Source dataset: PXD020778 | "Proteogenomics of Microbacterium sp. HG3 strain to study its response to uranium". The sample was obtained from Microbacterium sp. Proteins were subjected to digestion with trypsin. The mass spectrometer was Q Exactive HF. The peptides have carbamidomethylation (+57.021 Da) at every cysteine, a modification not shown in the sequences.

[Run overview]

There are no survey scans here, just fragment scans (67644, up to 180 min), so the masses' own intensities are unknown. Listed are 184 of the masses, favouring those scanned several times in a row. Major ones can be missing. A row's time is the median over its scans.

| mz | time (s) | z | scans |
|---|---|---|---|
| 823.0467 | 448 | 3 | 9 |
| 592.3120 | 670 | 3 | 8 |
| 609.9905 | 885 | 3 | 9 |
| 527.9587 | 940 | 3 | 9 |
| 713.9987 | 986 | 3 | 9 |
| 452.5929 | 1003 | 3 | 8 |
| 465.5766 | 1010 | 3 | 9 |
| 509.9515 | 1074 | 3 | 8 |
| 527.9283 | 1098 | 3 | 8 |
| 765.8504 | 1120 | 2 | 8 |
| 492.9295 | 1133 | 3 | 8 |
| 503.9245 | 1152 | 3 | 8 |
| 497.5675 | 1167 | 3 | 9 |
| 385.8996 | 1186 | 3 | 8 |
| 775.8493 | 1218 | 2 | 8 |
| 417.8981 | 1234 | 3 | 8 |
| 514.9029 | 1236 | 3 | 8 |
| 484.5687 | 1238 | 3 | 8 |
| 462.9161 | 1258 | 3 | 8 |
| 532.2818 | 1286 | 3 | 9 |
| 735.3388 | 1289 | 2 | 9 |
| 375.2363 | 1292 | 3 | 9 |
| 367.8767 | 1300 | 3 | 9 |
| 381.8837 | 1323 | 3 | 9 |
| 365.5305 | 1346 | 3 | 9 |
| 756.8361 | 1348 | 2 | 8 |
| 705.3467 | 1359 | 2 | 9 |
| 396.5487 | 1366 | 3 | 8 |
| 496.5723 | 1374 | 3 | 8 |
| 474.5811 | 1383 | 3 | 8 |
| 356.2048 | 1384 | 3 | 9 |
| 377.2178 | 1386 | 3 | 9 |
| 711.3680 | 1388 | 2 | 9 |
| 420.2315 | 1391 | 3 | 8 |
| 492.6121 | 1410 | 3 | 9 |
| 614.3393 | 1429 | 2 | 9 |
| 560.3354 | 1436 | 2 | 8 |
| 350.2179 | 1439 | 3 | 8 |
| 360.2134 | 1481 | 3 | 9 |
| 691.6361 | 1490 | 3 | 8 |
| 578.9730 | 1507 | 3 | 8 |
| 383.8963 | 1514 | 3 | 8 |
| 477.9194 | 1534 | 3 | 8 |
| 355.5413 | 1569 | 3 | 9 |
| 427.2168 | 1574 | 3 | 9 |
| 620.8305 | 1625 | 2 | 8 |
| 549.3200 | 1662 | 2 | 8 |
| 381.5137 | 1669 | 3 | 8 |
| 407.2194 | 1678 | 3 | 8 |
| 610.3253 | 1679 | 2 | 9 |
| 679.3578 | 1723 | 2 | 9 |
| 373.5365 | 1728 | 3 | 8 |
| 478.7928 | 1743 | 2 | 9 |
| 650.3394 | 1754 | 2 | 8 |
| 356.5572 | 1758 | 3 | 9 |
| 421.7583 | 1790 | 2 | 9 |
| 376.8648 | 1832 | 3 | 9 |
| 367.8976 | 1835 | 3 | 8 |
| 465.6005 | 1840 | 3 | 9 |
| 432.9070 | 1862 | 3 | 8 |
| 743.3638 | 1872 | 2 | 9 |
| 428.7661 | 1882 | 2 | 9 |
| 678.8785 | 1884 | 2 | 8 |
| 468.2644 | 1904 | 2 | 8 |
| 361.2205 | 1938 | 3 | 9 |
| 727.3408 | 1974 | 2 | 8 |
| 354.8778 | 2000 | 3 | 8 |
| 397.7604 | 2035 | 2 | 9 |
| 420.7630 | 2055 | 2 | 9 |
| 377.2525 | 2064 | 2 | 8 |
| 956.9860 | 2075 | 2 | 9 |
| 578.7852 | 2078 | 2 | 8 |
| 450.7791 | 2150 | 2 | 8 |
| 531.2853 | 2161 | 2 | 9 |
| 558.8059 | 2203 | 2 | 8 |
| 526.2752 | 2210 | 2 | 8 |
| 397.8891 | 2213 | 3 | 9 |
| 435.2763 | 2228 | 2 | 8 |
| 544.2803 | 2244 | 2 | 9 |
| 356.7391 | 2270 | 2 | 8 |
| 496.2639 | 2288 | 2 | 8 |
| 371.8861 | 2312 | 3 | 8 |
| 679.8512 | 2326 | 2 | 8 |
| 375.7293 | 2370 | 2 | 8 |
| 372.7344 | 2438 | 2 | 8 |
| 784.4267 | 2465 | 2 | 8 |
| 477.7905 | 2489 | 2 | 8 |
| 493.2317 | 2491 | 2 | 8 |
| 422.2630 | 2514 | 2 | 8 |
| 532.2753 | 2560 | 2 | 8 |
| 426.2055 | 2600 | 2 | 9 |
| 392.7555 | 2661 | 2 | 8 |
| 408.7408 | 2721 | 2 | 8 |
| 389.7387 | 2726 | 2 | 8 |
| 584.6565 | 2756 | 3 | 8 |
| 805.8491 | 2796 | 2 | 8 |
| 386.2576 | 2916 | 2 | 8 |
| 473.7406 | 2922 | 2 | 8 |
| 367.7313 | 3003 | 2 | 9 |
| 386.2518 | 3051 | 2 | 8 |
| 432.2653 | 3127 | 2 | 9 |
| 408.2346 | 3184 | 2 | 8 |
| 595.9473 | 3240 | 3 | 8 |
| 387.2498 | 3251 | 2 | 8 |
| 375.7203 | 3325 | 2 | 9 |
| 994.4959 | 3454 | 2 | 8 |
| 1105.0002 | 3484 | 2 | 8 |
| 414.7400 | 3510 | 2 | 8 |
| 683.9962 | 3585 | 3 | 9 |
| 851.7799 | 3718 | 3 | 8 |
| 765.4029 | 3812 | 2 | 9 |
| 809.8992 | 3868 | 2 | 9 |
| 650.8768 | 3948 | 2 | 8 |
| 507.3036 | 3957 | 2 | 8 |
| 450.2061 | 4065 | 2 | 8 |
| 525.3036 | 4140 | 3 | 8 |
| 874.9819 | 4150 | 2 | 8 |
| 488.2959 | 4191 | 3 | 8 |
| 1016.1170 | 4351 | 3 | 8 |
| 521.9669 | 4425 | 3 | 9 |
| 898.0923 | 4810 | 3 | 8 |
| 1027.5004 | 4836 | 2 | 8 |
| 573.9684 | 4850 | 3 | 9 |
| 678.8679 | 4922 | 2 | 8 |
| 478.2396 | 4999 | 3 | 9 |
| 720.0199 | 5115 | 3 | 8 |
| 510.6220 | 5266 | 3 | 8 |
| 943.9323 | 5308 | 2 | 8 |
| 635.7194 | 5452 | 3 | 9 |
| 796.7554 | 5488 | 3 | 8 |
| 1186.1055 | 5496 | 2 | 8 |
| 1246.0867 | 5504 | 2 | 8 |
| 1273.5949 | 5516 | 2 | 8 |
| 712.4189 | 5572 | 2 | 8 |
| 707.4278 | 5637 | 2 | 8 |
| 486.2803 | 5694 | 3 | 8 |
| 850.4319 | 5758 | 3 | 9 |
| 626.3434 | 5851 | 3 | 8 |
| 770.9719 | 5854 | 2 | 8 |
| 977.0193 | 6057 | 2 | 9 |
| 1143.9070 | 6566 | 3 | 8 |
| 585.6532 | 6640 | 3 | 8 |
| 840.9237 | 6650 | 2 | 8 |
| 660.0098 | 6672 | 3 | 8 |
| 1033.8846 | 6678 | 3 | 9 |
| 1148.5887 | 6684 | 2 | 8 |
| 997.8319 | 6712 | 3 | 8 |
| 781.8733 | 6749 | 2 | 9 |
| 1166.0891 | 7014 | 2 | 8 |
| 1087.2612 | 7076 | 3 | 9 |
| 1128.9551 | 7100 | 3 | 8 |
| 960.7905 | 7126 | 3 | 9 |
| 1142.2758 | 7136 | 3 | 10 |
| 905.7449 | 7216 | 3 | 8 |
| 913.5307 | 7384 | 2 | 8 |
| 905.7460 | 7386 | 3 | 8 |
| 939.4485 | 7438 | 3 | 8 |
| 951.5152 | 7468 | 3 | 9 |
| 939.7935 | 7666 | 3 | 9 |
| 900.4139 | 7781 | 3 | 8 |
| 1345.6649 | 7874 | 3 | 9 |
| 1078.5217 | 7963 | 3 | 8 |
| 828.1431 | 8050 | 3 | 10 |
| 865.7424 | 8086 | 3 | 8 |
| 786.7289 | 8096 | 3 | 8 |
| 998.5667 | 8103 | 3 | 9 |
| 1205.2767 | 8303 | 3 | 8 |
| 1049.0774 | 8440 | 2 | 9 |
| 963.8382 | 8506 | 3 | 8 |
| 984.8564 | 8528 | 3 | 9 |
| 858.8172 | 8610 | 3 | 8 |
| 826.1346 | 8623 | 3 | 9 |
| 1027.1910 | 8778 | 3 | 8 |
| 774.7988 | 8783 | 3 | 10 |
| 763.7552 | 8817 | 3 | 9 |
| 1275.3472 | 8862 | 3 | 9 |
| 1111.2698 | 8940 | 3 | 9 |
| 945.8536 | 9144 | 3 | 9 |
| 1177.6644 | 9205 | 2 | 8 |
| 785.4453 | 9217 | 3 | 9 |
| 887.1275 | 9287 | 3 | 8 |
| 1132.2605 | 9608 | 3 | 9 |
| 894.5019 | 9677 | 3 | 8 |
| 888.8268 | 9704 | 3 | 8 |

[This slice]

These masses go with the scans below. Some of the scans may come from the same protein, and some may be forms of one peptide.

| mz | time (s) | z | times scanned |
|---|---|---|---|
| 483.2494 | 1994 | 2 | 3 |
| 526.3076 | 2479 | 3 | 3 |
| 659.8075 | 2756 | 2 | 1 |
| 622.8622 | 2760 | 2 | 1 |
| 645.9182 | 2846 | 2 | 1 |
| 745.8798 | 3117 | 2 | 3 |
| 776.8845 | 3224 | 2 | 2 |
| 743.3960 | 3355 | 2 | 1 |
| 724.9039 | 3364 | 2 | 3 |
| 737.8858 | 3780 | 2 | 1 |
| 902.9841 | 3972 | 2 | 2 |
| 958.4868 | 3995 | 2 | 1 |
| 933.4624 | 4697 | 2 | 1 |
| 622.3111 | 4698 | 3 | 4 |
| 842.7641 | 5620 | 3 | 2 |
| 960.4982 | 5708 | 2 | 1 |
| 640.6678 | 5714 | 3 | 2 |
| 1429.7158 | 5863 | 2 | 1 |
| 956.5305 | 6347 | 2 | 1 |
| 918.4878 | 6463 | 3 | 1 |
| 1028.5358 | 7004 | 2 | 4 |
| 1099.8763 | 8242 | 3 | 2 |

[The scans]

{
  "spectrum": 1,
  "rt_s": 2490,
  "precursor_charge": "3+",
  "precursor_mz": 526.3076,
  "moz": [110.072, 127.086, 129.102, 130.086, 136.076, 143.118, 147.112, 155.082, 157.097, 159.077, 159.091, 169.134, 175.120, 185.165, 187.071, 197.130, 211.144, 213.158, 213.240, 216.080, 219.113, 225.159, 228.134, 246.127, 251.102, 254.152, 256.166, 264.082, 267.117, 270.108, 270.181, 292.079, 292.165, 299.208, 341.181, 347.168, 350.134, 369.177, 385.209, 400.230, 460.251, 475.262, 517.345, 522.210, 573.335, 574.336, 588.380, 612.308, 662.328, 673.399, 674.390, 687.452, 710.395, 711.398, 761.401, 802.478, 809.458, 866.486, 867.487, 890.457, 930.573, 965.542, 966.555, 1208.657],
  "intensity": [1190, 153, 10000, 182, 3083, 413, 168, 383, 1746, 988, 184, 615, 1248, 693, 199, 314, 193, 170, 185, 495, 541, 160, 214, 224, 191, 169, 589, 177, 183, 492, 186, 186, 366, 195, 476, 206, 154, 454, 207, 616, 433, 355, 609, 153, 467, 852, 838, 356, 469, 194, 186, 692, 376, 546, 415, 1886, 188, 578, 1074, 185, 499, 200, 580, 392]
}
Peptide matches:
#1 VGVIDYKDVATLRK 99%
Protein: 30S ribosomal protein S18 (rpsR, A0ACD4B6I2, Microbacterium maritypicum)
Ion assignments:
a2	129.102
imm(Y)	136.076
y7	802.478
b2	157.097
y5	588.380
int. VI-CO	185.165
y6	687.452
y4	517.345
b3	256.166
y8	930.573
y10	1208.657
int. YK	292.165
int. GVID	385.209
int. GVI	270.181
b8	890.457
y1-NH3	130.086
int. VI	213.158
y1	147.112

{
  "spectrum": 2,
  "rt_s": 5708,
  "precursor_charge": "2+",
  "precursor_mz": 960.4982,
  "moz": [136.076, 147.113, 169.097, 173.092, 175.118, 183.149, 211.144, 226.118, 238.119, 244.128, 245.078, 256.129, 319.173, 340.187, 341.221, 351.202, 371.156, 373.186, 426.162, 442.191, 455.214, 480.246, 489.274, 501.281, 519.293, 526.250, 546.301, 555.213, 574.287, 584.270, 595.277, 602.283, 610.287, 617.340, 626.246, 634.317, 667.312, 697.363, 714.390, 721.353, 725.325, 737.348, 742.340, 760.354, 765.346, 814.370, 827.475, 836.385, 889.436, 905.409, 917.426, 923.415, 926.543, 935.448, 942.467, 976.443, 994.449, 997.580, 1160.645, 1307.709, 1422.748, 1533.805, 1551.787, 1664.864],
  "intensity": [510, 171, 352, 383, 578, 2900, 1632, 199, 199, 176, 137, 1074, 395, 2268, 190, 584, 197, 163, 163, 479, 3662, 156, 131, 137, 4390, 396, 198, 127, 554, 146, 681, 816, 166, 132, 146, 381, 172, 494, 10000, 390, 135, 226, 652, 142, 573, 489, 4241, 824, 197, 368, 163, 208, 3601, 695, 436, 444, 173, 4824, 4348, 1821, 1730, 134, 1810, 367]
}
Peptide matches:
#1 SAPIEN[Deamidated]FYAVIPAGGIGSR 99%
Ion assignments:
y8	714.390
y11	997.580
y12	1160.645
y9	827.475
int. PIEN[Deamidated]	455.214
y10	926.543
int. PI-CO	183.149
int. PIE	340.187
y13	1307.709
y15	1551.787
y14	1422.748
int. PI	211.144
b3	256.129
int. PIEN[Deamidated]F	602.283
b6-H2O	595.277
b7-H2O	742.340
b4-H2O	351.202
y1	175.118
int. PIEN[Deamidated]FY	765.346
imm(Y)	136.076
y8-NH3	697.363
b9-H2O	976.443
y3	319.173
b8-H2O	905.409
y16	1664.864
int. AP	169.097
b8	923.415
int. PAG	226.118
b3-H2O	238.119
y6	546.301
b9	994.449
b5-H2O	480.246
b7	760.354
int. EN[Deamidated]	245.078
y7	617.340
y5	489.274
int. EN[Deamidated]FY	555.213

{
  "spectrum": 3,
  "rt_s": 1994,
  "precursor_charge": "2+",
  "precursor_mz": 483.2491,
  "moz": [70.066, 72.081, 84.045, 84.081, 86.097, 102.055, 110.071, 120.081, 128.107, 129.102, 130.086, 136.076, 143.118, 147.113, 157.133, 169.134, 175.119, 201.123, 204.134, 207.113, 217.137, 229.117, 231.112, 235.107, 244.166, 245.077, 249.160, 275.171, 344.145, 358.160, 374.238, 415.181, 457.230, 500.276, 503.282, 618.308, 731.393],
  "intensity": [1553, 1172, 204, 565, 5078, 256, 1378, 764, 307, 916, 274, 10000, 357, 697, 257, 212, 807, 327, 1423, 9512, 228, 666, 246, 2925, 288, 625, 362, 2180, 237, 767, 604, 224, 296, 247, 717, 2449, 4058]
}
Peptide matches:
#1 AYLDEVAGK 99%
Protein: ParB/RepB/Spo0J family partition protein (PWF71_17575, A0AAJ5VB99, Microbacterium maritypicum)
Ion assignments:
imm(Y)	136.076
a2	207.113
imm(L/I)	86.097
y7	731.393
b2	235.107
y6	618.308
y3	275.171
y2	204.134
imm(V)	72.081
y1-H2O	129.102
int. LDE	358.160
y5	503.282
y1	147.113
int. LD	229.117
int. DE	245.077
y4	374.238
imm(K-NH3)	84.081
int. LD-CO	201.123
int. LDEV	457.230
y1-NH3	130.086
imm(E)	102.055
int. DEV	344.145
int. DEVA	415.181
imm(E-H2O)	84.045

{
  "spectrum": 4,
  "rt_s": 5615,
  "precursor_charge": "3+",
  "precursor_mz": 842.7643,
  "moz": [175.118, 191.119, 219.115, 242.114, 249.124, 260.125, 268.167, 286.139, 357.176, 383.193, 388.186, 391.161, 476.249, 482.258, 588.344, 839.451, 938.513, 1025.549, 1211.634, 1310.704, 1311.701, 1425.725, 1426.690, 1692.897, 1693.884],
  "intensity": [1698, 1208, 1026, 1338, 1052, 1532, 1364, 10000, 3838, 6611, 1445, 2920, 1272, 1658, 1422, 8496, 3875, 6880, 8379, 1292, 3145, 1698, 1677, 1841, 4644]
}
Peptide matches:
#1 GLDAFTSAAPGIDVWSVGGHSLGGVR 90%
Ion assignments:
b3	286.139
y9	839.451
y12	1211.634
y11	1025.549
int. PGID	383.193
y10	938.513
b4	357.176
y17	1692.897
y1	175.118
y14	1425.725
int. PGIDV	482.258
int. TSA	260.125
y6	588.344
int. PGI	268.167
int. TSA-H2O	242.114
y13	1310.704
int. AF-CO	191.119
int. FT	249.124
int. AF	219.115

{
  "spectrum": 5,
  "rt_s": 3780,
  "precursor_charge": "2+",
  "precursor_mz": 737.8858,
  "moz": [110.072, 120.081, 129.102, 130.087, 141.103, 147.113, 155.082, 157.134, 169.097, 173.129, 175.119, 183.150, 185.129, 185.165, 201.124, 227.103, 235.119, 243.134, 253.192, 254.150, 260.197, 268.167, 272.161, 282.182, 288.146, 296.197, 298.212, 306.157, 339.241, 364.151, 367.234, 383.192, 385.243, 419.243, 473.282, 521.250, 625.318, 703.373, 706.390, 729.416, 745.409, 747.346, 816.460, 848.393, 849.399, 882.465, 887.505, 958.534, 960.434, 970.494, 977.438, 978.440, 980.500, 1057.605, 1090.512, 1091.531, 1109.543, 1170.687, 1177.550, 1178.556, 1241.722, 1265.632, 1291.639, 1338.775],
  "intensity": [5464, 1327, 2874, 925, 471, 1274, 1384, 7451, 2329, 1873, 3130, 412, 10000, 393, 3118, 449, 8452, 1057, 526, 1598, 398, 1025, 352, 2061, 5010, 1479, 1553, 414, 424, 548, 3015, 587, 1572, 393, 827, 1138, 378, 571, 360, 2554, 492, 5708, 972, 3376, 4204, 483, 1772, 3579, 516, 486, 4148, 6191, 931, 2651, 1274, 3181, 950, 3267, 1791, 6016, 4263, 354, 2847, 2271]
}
Peptide matches:
#1 AILSLETPESMQR 99%
Protein: ParB/RepB/Spo0J family partition protein (PWF71_17575, A0AAJ5VB99, Microbacterium maritypicum)
Ion assignments:
b2	185.129
a2	157.134
y6	747.346
y8	977.438
y7	848.393
y1	175.119
b4-H2O	367.234
y10	1177.550
b4	385.243
b3	298.212
y9	1090.512
y4	521.250
Probably co-isolated: HPALVAALTEQLGR (2+), giving b2 235.119, b3 306.157, b4 419.243, y4 473.282, y6 703.373, y7 816.460, y9 958.534, y10 1057.605, y11 1170.687, y12 1241.722, y13 1338.775

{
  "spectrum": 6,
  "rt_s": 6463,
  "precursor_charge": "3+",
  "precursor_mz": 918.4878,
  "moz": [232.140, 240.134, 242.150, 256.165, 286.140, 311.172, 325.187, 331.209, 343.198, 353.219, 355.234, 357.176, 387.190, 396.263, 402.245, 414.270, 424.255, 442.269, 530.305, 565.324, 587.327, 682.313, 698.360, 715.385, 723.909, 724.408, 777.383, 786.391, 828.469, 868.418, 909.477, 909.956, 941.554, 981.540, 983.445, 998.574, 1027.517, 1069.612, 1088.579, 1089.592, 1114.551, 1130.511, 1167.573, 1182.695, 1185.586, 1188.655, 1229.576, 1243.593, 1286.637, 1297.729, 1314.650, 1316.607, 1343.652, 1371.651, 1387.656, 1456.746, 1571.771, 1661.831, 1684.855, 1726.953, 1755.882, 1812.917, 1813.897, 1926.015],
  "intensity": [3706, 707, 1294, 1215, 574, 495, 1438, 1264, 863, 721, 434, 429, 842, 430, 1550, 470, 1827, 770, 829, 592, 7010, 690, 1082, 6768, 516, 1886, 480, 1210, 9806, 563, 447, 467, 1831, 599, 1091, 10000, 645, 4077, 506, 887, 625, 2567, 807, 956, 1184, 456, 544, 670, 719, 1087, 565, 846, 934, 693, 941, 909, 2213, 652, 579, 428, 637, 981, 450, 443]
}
Peptide matches:
#1 ALASVFDSVHSATGLDLAGIIQGQAVGR 99%
Ion assignments:
y10	998.574
y8	828.469
y6	587.327
y7	715.385
y11	1069.612
y2	232.140
b16	1571.771
y9	941.554
b5-H2O	424.255
y4	402.245
b4-H2O	325.187
int. IQ	242.150
y3	331.209
b3	256.165
b16^2	786.391
b12	1185.586
y13	1297.729
y7-NH3	698.360
b19	1812.917
y12	1182.695
b14	1343.652
b15	1456.746
b4	343.198
int. TGLD	387.190
y5	530.305
b12-H2O	1167.573
b5	442.269
b13	1286.637
b10	1027.517
b18	1755.882
b11	1114.551
y10-NH3	981.540
b17	1684.855
int. GLD	286.140
b16-H2O^2	777.383
a5	414.270
int. IIQ	355.234
int. DLAG	357.176
y18	1726.953

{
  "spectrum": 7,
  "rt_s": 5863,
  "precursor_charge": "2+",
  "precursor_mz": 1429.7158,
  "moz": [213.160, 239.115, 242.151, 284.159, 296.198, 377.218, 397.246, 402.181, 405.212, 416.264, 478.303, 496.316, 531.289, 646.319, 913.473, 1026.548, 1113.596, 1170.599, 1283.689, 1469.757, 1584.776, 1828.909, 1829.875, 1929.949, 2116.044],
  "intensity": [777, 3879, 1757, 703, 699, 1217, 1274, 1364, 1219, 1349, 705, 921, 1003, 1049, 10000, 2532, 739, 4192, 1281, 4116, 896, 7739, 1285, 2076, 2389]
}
Peptide matches:
#1 LVTTVTQGETPFDGEIGSLPAVDDLQR 90%
Protein: Fumarylacetoacetate hydrolase family protein (PWF71_04960, A0AAJ5VD74, Microbacterium maritypicum)
Ion assignments:
y8	913.473
y17	1828.909
y11	1170.599
y14	1469.757
y9	1026.548
y20	2116.044
y18	1929.949
int. LQ	242.151
y3	416.264
y12	1283.689
b4-H2O	397.246
y5	646.319
y4	531.289
b5-H2O	496.316
y15	1584.776
b2	213.160
y10	1113.596
b3-H2O	296.198

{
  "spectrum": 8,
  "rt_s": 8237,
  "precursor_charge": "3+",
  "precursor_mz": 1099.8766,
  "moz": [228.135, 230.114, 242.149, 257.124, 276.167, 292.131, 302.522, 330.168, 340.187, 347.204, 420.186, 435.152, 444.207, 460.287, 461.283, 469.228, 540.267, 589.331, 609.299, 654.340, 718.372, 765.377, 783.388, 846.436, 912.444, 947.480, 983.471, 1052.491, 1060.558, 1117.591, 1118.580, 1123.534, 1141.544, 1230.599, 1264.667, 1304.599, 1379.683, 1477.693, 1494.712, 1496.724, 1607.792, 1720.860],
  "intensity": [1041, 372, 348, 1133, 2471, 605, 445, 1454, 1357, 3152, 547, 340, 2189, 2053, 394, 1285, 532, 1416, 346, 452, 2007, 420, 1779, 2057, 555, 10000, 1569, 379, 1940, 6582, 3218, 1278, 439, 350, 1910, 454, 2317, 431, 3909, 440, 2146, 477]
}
Peptide matches:
#1 SELNPLEEASAYQQLLEDFGITQEELATR with an M+3 precursor 95%
Protein: ParB/RepB/Spo0J family partition protein (PWF71_17575, A0AAJ5VB99, Microbacterium maritypicum)
Ion assignments:
y8	947.480
y10	1117.591
y3	347.204
y2	276.167
y12	1379.683
b4	444.207
y7	846.436
y4	460.287
y6	718.372
y9	1060.558
y11	1264.667
b7	783.388
b9	983.471
b3	330.168
y5	589.331
int. PLE	340.187
int. PLEE	469.228
b11-H2O	1123.534
int. QQ	257.124
int. LN	228.135
int. YQ	292.131
b8	912.444
int. YQQ	420.186
int. PLEEA	540.267
b12	1304.599
b6	654.340
b11	1141.544
b7-H2O	765.377
b10-H2O	1052.491
int. TQ	230.114
int. QL	242.149

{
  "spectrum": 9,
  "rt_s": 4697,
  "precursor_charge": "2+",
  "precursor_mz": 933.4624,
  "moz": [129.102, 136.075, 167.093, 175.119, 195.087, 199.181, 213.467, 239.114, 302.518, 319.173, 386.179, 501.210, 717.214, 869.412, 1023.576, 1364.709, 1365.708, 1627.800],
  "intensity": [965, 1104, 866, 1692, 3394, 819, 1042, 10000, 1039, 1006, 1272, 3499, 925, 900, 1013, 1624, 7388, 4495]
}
Peptide matches:
#1 THFDPEDLAELVHSVR with an M+1 precursor 90%
Protein: ParB/RepB/Spo0J family partition protein (PWF71_17575, A0AAJ5VB99, Microbacterium maritypicum) (or a close relative)
Ion assignments:
b2	239.114
y12 iso1	1365.708
b4	501.210
y1	175.119
y12	1364.709
b3	386.179
y9	1023.576

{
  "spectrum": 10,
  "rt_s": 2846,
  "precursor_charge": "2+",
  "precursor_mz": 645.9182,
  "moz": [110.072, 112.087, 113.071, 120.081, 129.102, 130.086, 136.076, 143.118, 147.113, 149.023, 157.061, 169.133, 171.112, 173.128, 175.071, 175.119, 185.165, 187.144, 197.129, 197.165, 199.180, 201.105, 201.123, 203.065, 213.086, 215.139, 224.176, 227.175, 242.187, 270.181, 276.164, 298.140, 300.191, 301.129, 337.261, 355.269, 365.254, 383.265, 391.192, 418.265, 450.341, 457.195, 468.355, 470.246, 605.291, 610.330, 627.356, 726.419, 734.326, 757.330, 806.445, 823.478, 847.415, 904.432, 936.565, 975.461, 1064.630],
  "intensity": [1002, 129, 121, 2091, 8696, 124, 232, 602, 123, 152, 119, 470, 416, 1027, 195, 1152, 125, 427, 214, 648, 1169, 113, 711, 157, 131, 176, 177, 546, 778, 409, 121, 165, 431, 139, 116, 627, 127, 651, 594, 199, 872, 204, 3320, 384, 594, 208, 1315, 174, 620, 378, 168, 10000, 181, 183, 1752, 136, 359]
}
Peptide matches:
#1 LLKLPVPVQQR 99%
Protein: ParB/RepB/Spo0J family partition protein (PWF71_17575, A0AAJ5VB99, Microbacterium maritypicum)
Ion assignments:
y7	823.478
b4	468.355
y8	936.565
y5	627.356
a2	199.180
y1	175.119
b4-H2O	450.341
int. LK	242.187
b3	355.269
b2	227.175
int. PV-CO	169.133
int. PV	197.129
y5-NH3	610.330
y6	726.419
y7-NH3	806.445
imm(R-NH3)	112.087
b3-H2O	337.261
Probably co-isolated: YHPTEEPSFIEVDSER (3+), giving b2 301.129, y3 391.192, y5 605.291, y6 734.326, y7 847.415

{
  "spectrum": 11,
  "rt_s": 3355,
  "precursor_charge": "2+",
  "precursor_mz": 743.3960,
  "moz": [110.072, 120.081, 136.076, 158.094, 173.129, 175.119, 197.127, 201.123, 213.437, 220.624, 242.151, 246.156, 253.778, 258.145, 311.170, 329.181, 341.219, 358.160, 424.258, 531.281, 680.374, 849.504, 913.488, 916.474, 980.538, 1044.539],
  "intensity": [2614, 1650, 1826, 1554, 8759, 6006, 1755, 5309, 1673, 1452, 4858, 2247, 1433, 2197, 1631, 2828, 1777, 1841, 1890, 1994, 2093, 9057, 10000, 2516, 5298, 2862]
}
Peptide matches:
#1 TVGAIMPVNM[Oxidation]PLAR 90%
Ion assignments:
y8	913.488
a2	173.129
y1	175.119
b2	201.123
y9-CH4SO	980.538
int. GAI	242.151
y9	1044.539
b4	329.181
y2	246.156
b3	258.145
b5-H2O	424.258
int. VGAI	341.219
int. PV	197.127
b4-H2O	311.170
y1-NH3	158.094

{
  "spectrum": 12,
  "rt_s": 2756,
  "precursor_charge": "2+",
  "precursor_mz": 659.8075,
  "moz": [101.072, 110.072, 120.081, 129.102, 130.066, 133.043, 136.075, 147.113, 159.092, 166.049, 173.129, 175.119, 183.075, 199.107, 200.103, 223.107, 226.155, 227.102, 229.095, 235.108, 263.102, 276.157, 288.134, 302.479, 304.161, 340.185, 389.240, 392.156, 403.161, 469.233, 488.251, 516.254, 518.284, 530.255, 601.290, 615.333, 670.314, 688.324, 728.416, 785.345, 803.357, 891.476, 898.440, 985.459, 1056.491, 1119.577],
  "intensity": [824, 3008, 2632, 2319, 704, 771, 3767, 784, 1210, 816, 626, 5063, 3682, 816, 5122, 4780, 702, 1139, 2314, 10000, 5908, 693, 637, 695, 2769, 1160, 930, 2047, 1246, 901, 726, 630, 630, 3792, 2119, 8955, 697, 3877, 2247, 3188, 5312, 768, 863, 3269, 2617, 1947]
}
Peptide matches: unknown

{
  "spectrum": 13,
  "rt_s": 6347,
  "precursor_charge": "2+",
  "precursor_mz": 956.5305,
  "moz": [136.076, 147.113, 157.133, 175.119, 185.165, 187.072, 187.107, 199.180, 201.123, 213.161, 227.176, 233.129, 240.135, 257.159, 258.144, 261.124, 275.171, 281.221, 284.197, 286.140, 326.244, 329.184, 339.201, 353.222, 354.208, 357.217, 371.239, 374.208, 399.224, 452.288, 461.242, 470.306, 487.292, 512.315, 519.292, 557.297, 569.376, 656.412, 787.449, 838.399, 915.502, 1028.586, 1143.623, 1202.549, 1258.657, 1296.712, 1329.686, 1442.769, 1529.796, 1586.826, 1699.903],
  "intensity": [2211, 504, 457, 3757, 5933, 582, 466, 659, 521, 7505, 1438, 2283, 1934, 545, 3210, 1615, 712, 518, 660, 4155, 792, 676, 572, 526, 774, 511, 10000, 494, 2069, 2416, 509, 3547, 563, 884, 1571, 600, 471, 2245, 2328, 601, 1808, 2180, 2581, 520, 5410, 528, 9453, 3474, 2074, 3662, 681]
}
Peptide matches:
#1 LVLGSIADDLQMSVVPVR 99%
Ion assignments:
y3	371.239
y12	1329.686
b2	213.161
a2	185.165
y11	1258.657
y1	175.119
y15	1586.826
b5	470.306
b14	1442.769
int. LGS	258.144
y10	1143.623
b5-H2O	452.288
y7	787.449
y6	656.412
y9	1028.586
y14	1529.796
int. LGS-H2O	240.135
y8	915.502
b3	326.244
y3-NH3	354.208
y16	1699.903
int. GSIA	329.184
int. AD	187.072
y2-NH3	257.159
int. SI	201.123
int. VLGS	357.217
y5	569.376
int. SV	187.107

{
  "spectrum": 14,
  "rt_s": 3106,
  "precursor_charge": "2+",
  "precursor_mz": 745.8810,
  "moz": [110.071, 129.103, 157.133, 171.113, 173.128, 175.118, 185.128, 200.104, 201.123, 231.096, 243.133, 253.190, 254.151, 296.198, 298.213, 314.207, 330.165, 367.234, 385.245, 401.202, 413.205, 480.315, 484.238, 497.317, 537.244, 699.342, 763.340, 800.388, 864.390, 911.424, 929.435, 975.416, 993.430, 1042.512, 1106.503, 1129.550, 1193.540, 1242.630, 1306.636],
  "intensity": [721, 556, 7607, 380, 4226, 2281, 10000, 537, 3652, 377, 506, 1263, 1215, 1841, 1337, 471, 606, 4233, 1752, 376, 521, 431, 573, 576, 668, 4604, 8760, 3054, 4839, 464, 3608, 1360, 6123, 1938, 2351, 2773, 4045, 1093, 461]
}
Against scan 5, the neutral mass is about 15.99 Da heavier. Recurring here: scan 5's b2, b3, b4 and y1. Shifted by that mass: scan 5's y4 to 537.244, y6 to 763.340, y7 to 864.390, y8 to 993.430, y10 to 1193.540.
Peptide matches:
#1 AILSLETPESM[Oxidation]QR 99%
Protein: ParB/RepB/Spo0J family partition protein (PWF71_17575, A0AAJ5VB99, Microbacterium maritypicum)
Ion assignments:
b2	185.128
y6	763.340
a2	157.133
y8	993.430
y7	864.390
y6-CH4SO	699.342
b4-H2O	367.234
int. LS-CO	173.128
y10	1193.540
int. LS	201.123
y8-CH4SO	929.435
y7-CH4SO	800.388
y10-CH4SO	1129.550
y1	175.118
y9-CH4SO	1042.512
int. ILS-H2O	296.198
b4	385.245
y8-H2O	975.416
b3	298.213
y11-CH4SO	1242.630
y4	537.244
int. SLE	330.165
int. LE	243.133
int. ILS	314.207
y11	1306.636
b5-H2O	480.315
int. ET	231.096

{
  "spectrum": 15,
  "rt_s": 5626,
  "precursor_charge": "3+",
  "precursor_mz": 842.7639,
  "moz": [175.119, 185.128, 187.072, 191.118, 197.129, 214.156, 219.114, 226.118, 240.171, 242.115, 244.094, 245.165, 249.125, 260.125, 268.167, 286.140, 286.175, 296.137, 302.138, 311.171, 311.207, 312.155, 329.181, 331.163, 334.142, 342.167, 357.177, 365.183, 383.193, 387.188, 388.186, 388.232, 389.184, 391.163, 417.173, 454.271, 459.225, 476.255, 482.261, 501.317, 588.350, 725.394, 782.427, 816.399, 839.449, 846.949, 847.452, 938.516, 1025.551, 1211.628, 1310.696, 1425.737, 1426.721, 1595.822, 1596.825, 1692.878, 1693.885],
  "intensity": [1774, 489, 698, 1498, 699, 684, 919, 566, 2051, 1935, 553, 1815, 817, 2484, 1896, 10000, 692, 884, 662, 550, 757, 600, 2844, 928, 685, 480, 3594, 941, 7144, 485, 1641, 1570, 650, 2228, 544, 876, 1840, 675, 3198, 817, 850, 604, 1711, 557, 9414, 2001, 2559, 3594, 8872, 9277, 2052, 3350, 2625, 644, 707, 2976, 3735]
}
Same precursor as scan 4 and at about the same time. Shared peaks include scan 4's y6, y9, y10, y11, y12, y13, y14 and y17.
Peptide matches:
#1 GLDAFTSAAPGIDVWSVGGHSLGGVR 99%
Ion assignments:
b3	286.140
y9	839.449
y12	1211.628
y11	1025.551
int. PGID	383.193
y17 iso1	1693.885
b4	357.177
y10	938.516
y14	1425.737
int. PGIDV	482.261
y17	1692.878
a4	329.181
y17^2 iso1	847.452
int. TSA	260.125
y13	1310.696
y17^2	846.949
int. TSA-H2O	242.115
int. PGI	268.167
y1	175.119
y8	782.427
y4	388.232
int. AF-CO	191.118
int. TSAA	331.163
int. AF	219.114
y6	588.350
int. FT	249.125
y5	501.317
y16 iso1	1596.825
int. DA	187.072
int. DAF	334.142
y16	1595.822
int. APG	226.118
b9-H2O	816.399

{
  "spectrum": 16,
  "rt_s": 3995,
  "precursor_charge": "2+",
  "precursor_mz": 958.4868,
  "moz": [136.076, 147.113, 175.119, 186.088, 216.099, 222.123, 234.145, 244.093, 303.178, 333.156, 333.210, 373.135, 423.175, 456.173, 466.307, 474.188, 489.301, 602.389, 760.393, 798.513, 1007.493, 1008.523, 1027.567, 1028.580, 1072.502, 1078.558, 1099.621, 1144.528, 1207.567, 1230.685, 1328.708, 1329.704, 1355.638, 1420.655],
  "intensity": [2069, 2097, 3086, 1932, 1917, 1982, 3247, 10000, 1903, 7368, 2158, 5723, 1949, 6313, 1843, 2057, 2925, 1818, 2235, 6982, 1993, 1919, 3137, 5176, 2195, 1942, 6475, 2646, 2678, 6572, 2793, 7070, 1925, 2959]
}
Peptide matches: unknown

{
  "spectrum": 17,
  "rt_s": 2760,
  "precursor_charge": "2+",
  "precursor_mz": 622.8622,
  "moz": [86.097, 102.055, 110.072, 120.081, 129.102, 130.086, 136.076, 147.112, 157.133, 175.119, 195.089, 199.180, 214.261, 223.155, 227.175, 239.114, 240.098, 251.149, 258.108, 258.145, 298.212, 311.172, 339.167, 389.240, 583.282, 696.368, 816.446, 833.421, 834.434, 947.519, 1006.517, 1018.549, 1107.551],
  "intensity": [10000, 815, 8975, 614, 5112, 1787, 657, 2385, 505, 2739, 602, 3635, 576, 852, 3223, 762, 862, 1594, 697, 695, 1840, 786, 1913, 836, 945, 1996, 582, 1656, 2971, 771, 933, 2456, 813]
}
Peptide matches:
#1 IIAIHLSYASR with an M+1 precursor 99%
Protein: Fumarylacetoacetate hydrolase family protein (PWF71_04960, A0AAJ5VD74, Microbacterium maritypicum)
Ion assignments:
imm(L/I)	86.097
imm(H)	110.072
a2	199.180
b2	227.175
y1	175.119
y6	696.368
b3	298.212
y7	833.421
int. IH	251.149
y5	583.282
int. IH-CO	223.155
imm(Y)	136.076

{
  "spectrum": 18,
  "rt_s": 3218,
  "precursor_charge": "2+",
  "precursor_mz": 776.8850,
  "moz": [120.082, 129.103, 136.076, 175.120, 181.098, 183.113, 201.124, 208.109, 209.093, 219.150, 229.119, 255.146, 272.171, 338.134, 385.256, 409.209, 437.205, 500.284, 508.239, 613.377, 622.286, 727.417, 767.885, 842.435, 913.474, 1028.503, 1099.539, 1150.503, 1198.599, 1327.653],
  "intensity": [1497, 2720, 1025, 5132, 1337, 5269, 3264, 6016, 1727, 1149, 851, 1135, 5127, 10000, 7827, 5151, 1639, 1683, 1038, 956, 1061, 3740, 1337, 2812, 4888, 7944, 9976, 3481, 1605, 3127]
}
Peptide matches:
#1 QPEVADADNLDLPR 99%
Ion assignments:
b3-NH3	338.134
y10	1099.539
y9	1028.503
y3	385.256
b2-H2O	208.109
y1	175.120
y2	272.171
y8	913.474
y6	727.417
b11-H2O	1150.503
int. EV-CO	201.124
y12	1327.653
y7	842.435
b2-NH3	209.093
y4	500.284
b4-NH3	437.205
y11	1198.599
p-H2O^2	767.885
y2-NH3	255.146
b6-H2O	622.286
b5-NH3	508.239
int. EV	229.119

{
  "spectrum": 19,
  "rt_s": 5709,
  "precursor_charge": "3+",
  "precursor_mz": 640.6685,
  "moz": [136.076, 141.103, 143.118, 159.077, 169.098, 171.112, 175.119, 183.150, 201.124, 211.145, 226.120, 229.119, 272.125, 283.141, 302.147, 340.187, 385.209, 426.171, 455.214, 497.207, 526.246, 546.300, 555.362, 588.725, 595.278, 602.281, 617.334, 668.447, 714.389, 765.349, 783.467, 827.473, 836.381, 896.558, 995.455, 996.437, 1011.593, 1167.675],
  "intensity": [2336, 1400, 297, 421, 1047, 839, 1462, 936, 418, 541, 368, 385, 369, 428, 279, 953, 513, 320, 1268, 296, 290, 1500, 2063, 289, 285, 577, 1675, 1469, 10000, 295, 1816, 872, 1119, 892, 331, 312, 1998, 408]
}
Same neutral mass as scan 2, in a different charge state and at about the same time. Recurring here: that scan's y1, y6, y7, y8 and y9.
Peptide matches:
#1 SAPIEN[Deamidated]FYAVIPAGGIGSR 85%
#2 SAPIENFYAVIPAGGIGSR with an M+1 precursor 5%
The 1 Da shift has two readings: isotope or deamidation.
Ion assignments (best match):
y8	714.389
imm(Y)	136.076
y7	617.334
y6	546.300
y1	175.119
int. AP-CO	141.103
int. PIEN[Deamidated]	455.214
int. AP	169.098
int. PIE	340.187
int. PI-CO	183.150
y9	827.473
int. AV	171.112
int. PIEN[Deamidated]F	602.281
int. PI	211.145
int. PAGG	283.141
b2	159.077
int. PAG	226.120
int. AV-CO	143.118
int. N[Deamidated]FYA	497.207
int. PIEN[Deamidated]FY	765.349
b6-H2O	595.278
y3-NH3	302.147

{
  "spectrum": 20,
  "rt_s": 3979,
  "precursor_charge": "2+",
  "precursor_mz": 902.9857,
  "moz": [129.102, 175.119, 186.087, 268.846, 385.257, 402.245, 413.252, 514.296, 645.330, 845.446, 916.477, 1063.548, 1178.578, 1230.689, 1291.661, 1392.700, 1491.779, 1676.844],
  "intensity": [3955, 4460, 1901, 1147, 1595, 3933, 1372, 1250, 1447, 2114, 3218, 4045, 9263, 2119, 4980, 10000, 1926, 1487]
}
Peptide matches:
#1 KGQVTIDFASIQDLNR 99%
Protein: ParB/RepB/Spo0J family partition protein (PWF71_17575, A0AAJ5VB99, Microbacterium maritypicum)
Ion assignments:
y12	1392.700
y10	1178.578
y11	1291.661
y1	175.119
y9	1063.548
y3	402.245
y8	916.477
y7	845.446
y13	1491.779
int. GQ	186.087
a4	385.257
y15	1676.844
y5	645.330
b4	413.252
b5	514.296

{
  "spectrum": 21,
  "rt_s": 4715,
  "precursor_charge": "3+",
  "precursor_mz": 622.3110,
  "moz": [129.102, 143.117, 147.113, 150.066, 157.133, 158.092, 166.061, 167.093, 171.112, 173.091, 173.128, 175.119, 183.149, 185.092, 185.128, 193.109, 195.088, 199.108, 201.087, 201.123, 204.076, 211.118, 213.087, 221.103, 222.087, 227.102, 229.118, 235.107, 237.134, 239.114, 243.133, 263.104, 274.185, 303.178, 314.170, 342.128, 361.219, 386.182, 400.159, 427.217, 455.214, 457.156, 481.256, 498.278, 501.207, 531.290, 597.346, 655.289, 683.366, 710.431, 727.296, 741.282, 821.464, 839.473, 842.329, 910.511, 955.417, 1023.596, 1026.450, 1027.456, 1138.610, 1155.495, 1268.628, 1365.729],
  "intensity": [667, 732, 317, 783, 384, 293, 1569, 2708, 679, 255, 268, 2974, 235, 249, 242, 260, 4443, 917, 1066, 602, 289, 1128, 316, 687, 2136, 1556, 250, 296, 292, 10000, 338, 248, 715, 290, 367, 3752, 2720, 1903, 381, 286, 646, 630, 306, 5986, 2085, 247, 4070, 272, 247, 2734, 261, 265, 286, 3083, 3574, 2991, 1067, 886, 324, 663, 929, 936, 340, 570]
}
Peptide matches:
#1 THFDPEDLAELVHSVR 99%
Protein: ParB/RepB/Spo0J family partition protein (PWF71_17575, A0AAJ5VB99, Microbacterium maritypicum) (or a close relative)
Ion assignments:
b2	239.114
y4	498.278
y5	597.346
int. DPE	342.128
b7	842.329
y7	839.473
y8	910.511
y1	175.119
y6	710.431
y3	361.219
b4	501.207
b3	386.182
int. PE	227.102
a2	211.118
b8	955.417
int. AE	201.087
b10	1155.495
y10	1138.610
int. PE-CO	199.108
y9	1023.596
y2	274.185
b2-H2O	221.103
int. PEDL	455.214
int. DPED	457.156
int. DL-CO	201.123
int. LA-CO	157.133
int. HFD	400.159
int. LAE	314.170
int. EL	243.133
b9	1026.450
int. DP	213.087
y4-NH3	481.256
int. FD-CO	235.107
y1-NH3	158.092
int. VH	237.134
y7-H2O	821.464
int. PEDLAE	655.289
b6	727.296
int. AE-CO	173.091
int. DL	229.118
int. DP-CO	185.092
int. FD	263.104
int. LA	185.128

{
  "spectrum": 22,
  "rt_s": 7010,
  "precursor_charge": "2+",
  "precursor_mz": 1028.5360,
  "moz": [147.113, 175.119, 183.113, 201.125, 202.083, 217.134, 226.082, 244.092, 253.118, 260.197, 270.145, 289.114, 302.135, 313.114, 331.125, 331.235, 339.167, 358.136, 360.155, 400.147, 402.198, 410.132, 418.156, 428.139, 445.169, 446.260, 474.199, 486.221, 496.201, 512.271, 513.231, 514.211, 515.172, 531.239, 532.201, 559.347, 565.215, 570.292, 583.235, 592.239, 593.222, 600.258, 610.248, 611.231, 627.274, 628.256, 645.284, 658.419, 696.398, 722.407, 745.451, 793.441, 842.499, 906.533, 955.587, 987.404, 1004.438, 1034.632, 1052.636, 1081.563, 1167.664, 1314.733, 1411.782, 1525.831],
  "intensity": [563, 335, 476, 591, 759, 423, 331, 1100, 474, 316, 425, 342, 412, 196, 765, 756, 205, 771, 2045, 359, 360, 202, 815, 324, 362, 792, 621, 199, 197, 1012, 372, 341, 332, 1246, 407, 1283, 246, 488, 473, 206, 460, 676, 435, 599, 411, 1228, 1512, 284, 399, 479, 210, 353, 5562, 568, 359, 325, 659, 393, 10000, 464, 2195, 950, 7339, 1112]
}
Peptide matches:
#1 LSSNENPFDPLPSVLDALK 99%
Ion assignments:
y10	1052.636
y13	1411.782
y8	842.499
y11	1167.664
int. PFD	360.155
b6	645.284
y5	559.347
b5	531.239
b6-NH3	628.256
y14	1525.831
int. NE	244.092
int. PSVLD	512.271
y12	1314.733
int. SSNE	418.156
y4	446.260
int. NEN	358.136
int. SNE	331.125
int. SN	202.083
y3	331.235
b9	1004.438
int. NPFD	474.199
b2	201.125
y1	147.113
int. PFDPL	570.292
b2-H2O	183.113
b3-H2O	270.145
b6-H2O	627.274
y10-H2O	1034.632
b5-H2O	513.231
int. SNEN	445.169
b4	402.198
y9	955.587
int. SSN	289.114
b5-NH3	514.211
int. NE-H2O	226.082
b9-NH3	987.404
y2	260.197
y6	658.419
y7	745.451
int. SNE-H2O	313.114

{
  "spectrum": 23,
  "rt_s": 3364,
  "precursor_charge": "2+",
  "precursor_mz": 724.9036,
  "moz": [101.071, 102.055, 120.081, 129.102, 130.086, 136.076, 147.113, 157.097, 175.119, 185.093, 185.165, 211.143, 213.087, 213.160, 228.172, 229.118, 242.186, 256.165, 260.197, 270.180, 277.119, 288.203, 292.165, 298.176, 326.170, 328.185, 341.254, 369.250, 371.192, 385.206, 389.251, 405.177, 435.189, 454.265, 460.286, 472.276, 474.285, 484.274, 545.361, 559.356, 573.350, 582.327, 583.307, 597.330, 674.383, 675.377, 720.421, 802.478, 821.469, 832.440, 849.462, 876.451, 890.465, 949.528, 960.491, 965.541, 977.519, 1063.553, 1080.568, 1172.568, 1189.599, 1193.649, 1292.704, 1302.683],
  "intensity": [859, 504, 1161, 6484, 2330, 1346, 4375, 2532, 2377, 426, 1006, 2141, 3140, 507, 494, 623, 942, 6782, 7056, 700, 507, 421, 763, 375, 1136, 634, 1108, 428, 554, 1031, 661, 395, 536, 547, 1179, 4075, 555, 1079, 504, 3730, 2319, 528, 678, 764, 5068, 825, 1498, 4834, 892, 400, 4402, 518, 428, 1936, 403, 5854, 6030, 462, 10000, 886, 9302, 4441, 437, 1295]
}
Relative to scan 1, this peptide measures about 128.11 Da lighter. Recurring here: that scan's b2, b3 and b8. Moved by the same mass: scan 1's y6 to 559.356 (y5 here), y7 to 674.383 (y6 here), y8 to 802.478 (y7 here), y10 to 1080.568 (y9 here).
Peptide matches:
#1 VGVIDYKDVATLR 90%
Protein: 30S ribosomal protein S18 (rpsR, A0ACD4B6I2, Microbacterium maritypicum)
Ion assignments:
y9	1080.568
b3	256.165
a2	129.102
y8	965.541
y6	674.383
y7	802.478
y10	1193.649
y5	559.356
b2	157.097
y1	175.119
imm(Y)	136.076
y4	460.286
a4	341.254
b5	484.274
int. GVID	385.206
int. VI-CO	185.165
y12^2	675.377
y10^2	597.330
int. YK	292.165
int. GVI	270.180
y3	389.251
int. VID	328.185
int. ID	229.118
int. VI	213.160
a3	228.172
b8	890.465
b4	369.250
y2	288.203
Probably co-isolated: RVFAVFEQPDLK (2+), giving y1 147.113, y2 260.197, y4 472.276, b4 474.285, b5 573.350, b6 720.421, b7 849.462, y7 876.451, b8 977.519, b10 1189.599, b11 1302.683

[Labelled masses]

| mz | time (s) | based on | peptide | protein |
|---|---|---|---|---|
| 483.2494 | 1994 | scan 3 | AYLDEVAGK | ParB/RepB/Spo0J family partition protein (A0AAJ5VB99) |
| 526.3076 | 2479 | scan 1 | VGVIDYKDVATLRK | rpsR |
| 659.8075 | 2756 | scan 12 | unlabelled | - |
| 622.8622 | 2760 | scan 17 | IIAIHLSYASR with an M+1 precursor | Fumarylacetoacetate hydrolase family protein (A0AAJ5VD74) |
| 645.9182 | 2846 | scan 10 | LLKLPVPVQQR | ParB/RepB/Spo0J family partition protein (A0AAJ5VB99) |
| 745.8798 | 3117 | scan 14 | AILSLETPESM[Oxidation]QR | ParB/RepB/Spo0J family partition protein (A0AAJ5VB99) |
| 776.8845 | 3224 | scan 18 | QPEVADADNLDLPR | - |
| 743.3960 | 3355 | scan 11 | TVGAIMPVNM[Oxidation]PLAR | - |
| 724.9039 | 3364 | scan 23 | VGVIDYKDVATLR | rpsR |
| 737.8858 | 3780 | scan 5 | AILSLETPESMQR | ParB/RepB/Spo0J family partition protein (A0AAJ5VB99) |
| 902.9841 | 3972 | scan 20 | KGQVTIDFASIQDLNR | ParB/RepB/Spo0J family partition protein (A0AAJ5VB99) |
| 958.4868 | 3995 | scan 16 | unlabelled | - |
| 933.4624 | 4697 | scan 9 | THFDPEDLAELVHSVR with an M+1 precursor | ParB/RepB/Spo0J family partition protein (A0AAJ5VB99) (or a close relative) |
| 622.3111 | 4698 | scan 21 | THFDPEDLAELVHSVR | ParB/RepB/Spo0J family partition protein (A0AAJ5VB99) (or a close relative) |
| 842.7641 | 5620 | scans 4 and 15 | GLDAFTSAAPGIDVWSVGGHSLGGVR | - |
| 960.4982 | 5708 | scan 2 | SAPIEN[Deamidated]FYAVIPAGGIGSR | - |
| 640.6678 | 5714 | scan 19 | SAPIEN[Deamidated]FYAVIPAGGIGSR | - |
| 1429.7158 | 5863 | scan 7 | LVTTVTQGETPFDGEIGSLPAVDDLQR | Fumarylacetoacetate hydrolase family protein (A0AAJ5VD74) |
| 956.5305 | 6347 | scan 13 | LVLGSIADDLQMSVVPVR | - |
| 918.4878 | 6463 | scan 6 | ALASVFDSVHSATGLDLAGIIQGQAVGR | - |
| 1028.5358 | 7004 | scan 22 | LSSNENPFDPLPSVLDALK | - |
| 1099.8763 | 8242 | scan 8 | SELNPLEEASAYQQLLEDFGITQEELATR with an M+3 precursor | ParB/RepB/Spo0J family partition protein (A0AAJ5VB99) |

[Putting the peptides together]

- Scans 1 and 23: 2 peptides of 30S ribosomal protein S18 (rpsR, A0ACD4B6I2, Microbacterium maritypicum). These scans cover residues 27-40 of its 84 residues.
- Scans 3, 5, 8, 9, 10, 14, 20 and 21: 6 peptides of ParB/RepB/Spo0J family partition protein (PWF71_17575, A0AAJ5VB99, Microbacterium maritypicum). These scans cover residues 77-92, 154-182, 196-206, 219-231, 269-277 and 294-309 of its 323 residues. 1 of the peptides could also come from a close relative.
- Scans 7 and 17: 2 peptides of Fumarylacetoacetate hydrolase family protein (PWF71_04960, A0AAJ5VD74, Microbacterium maritypicum). These scans cover residues 33-43 and 232-258 of its 511 residues.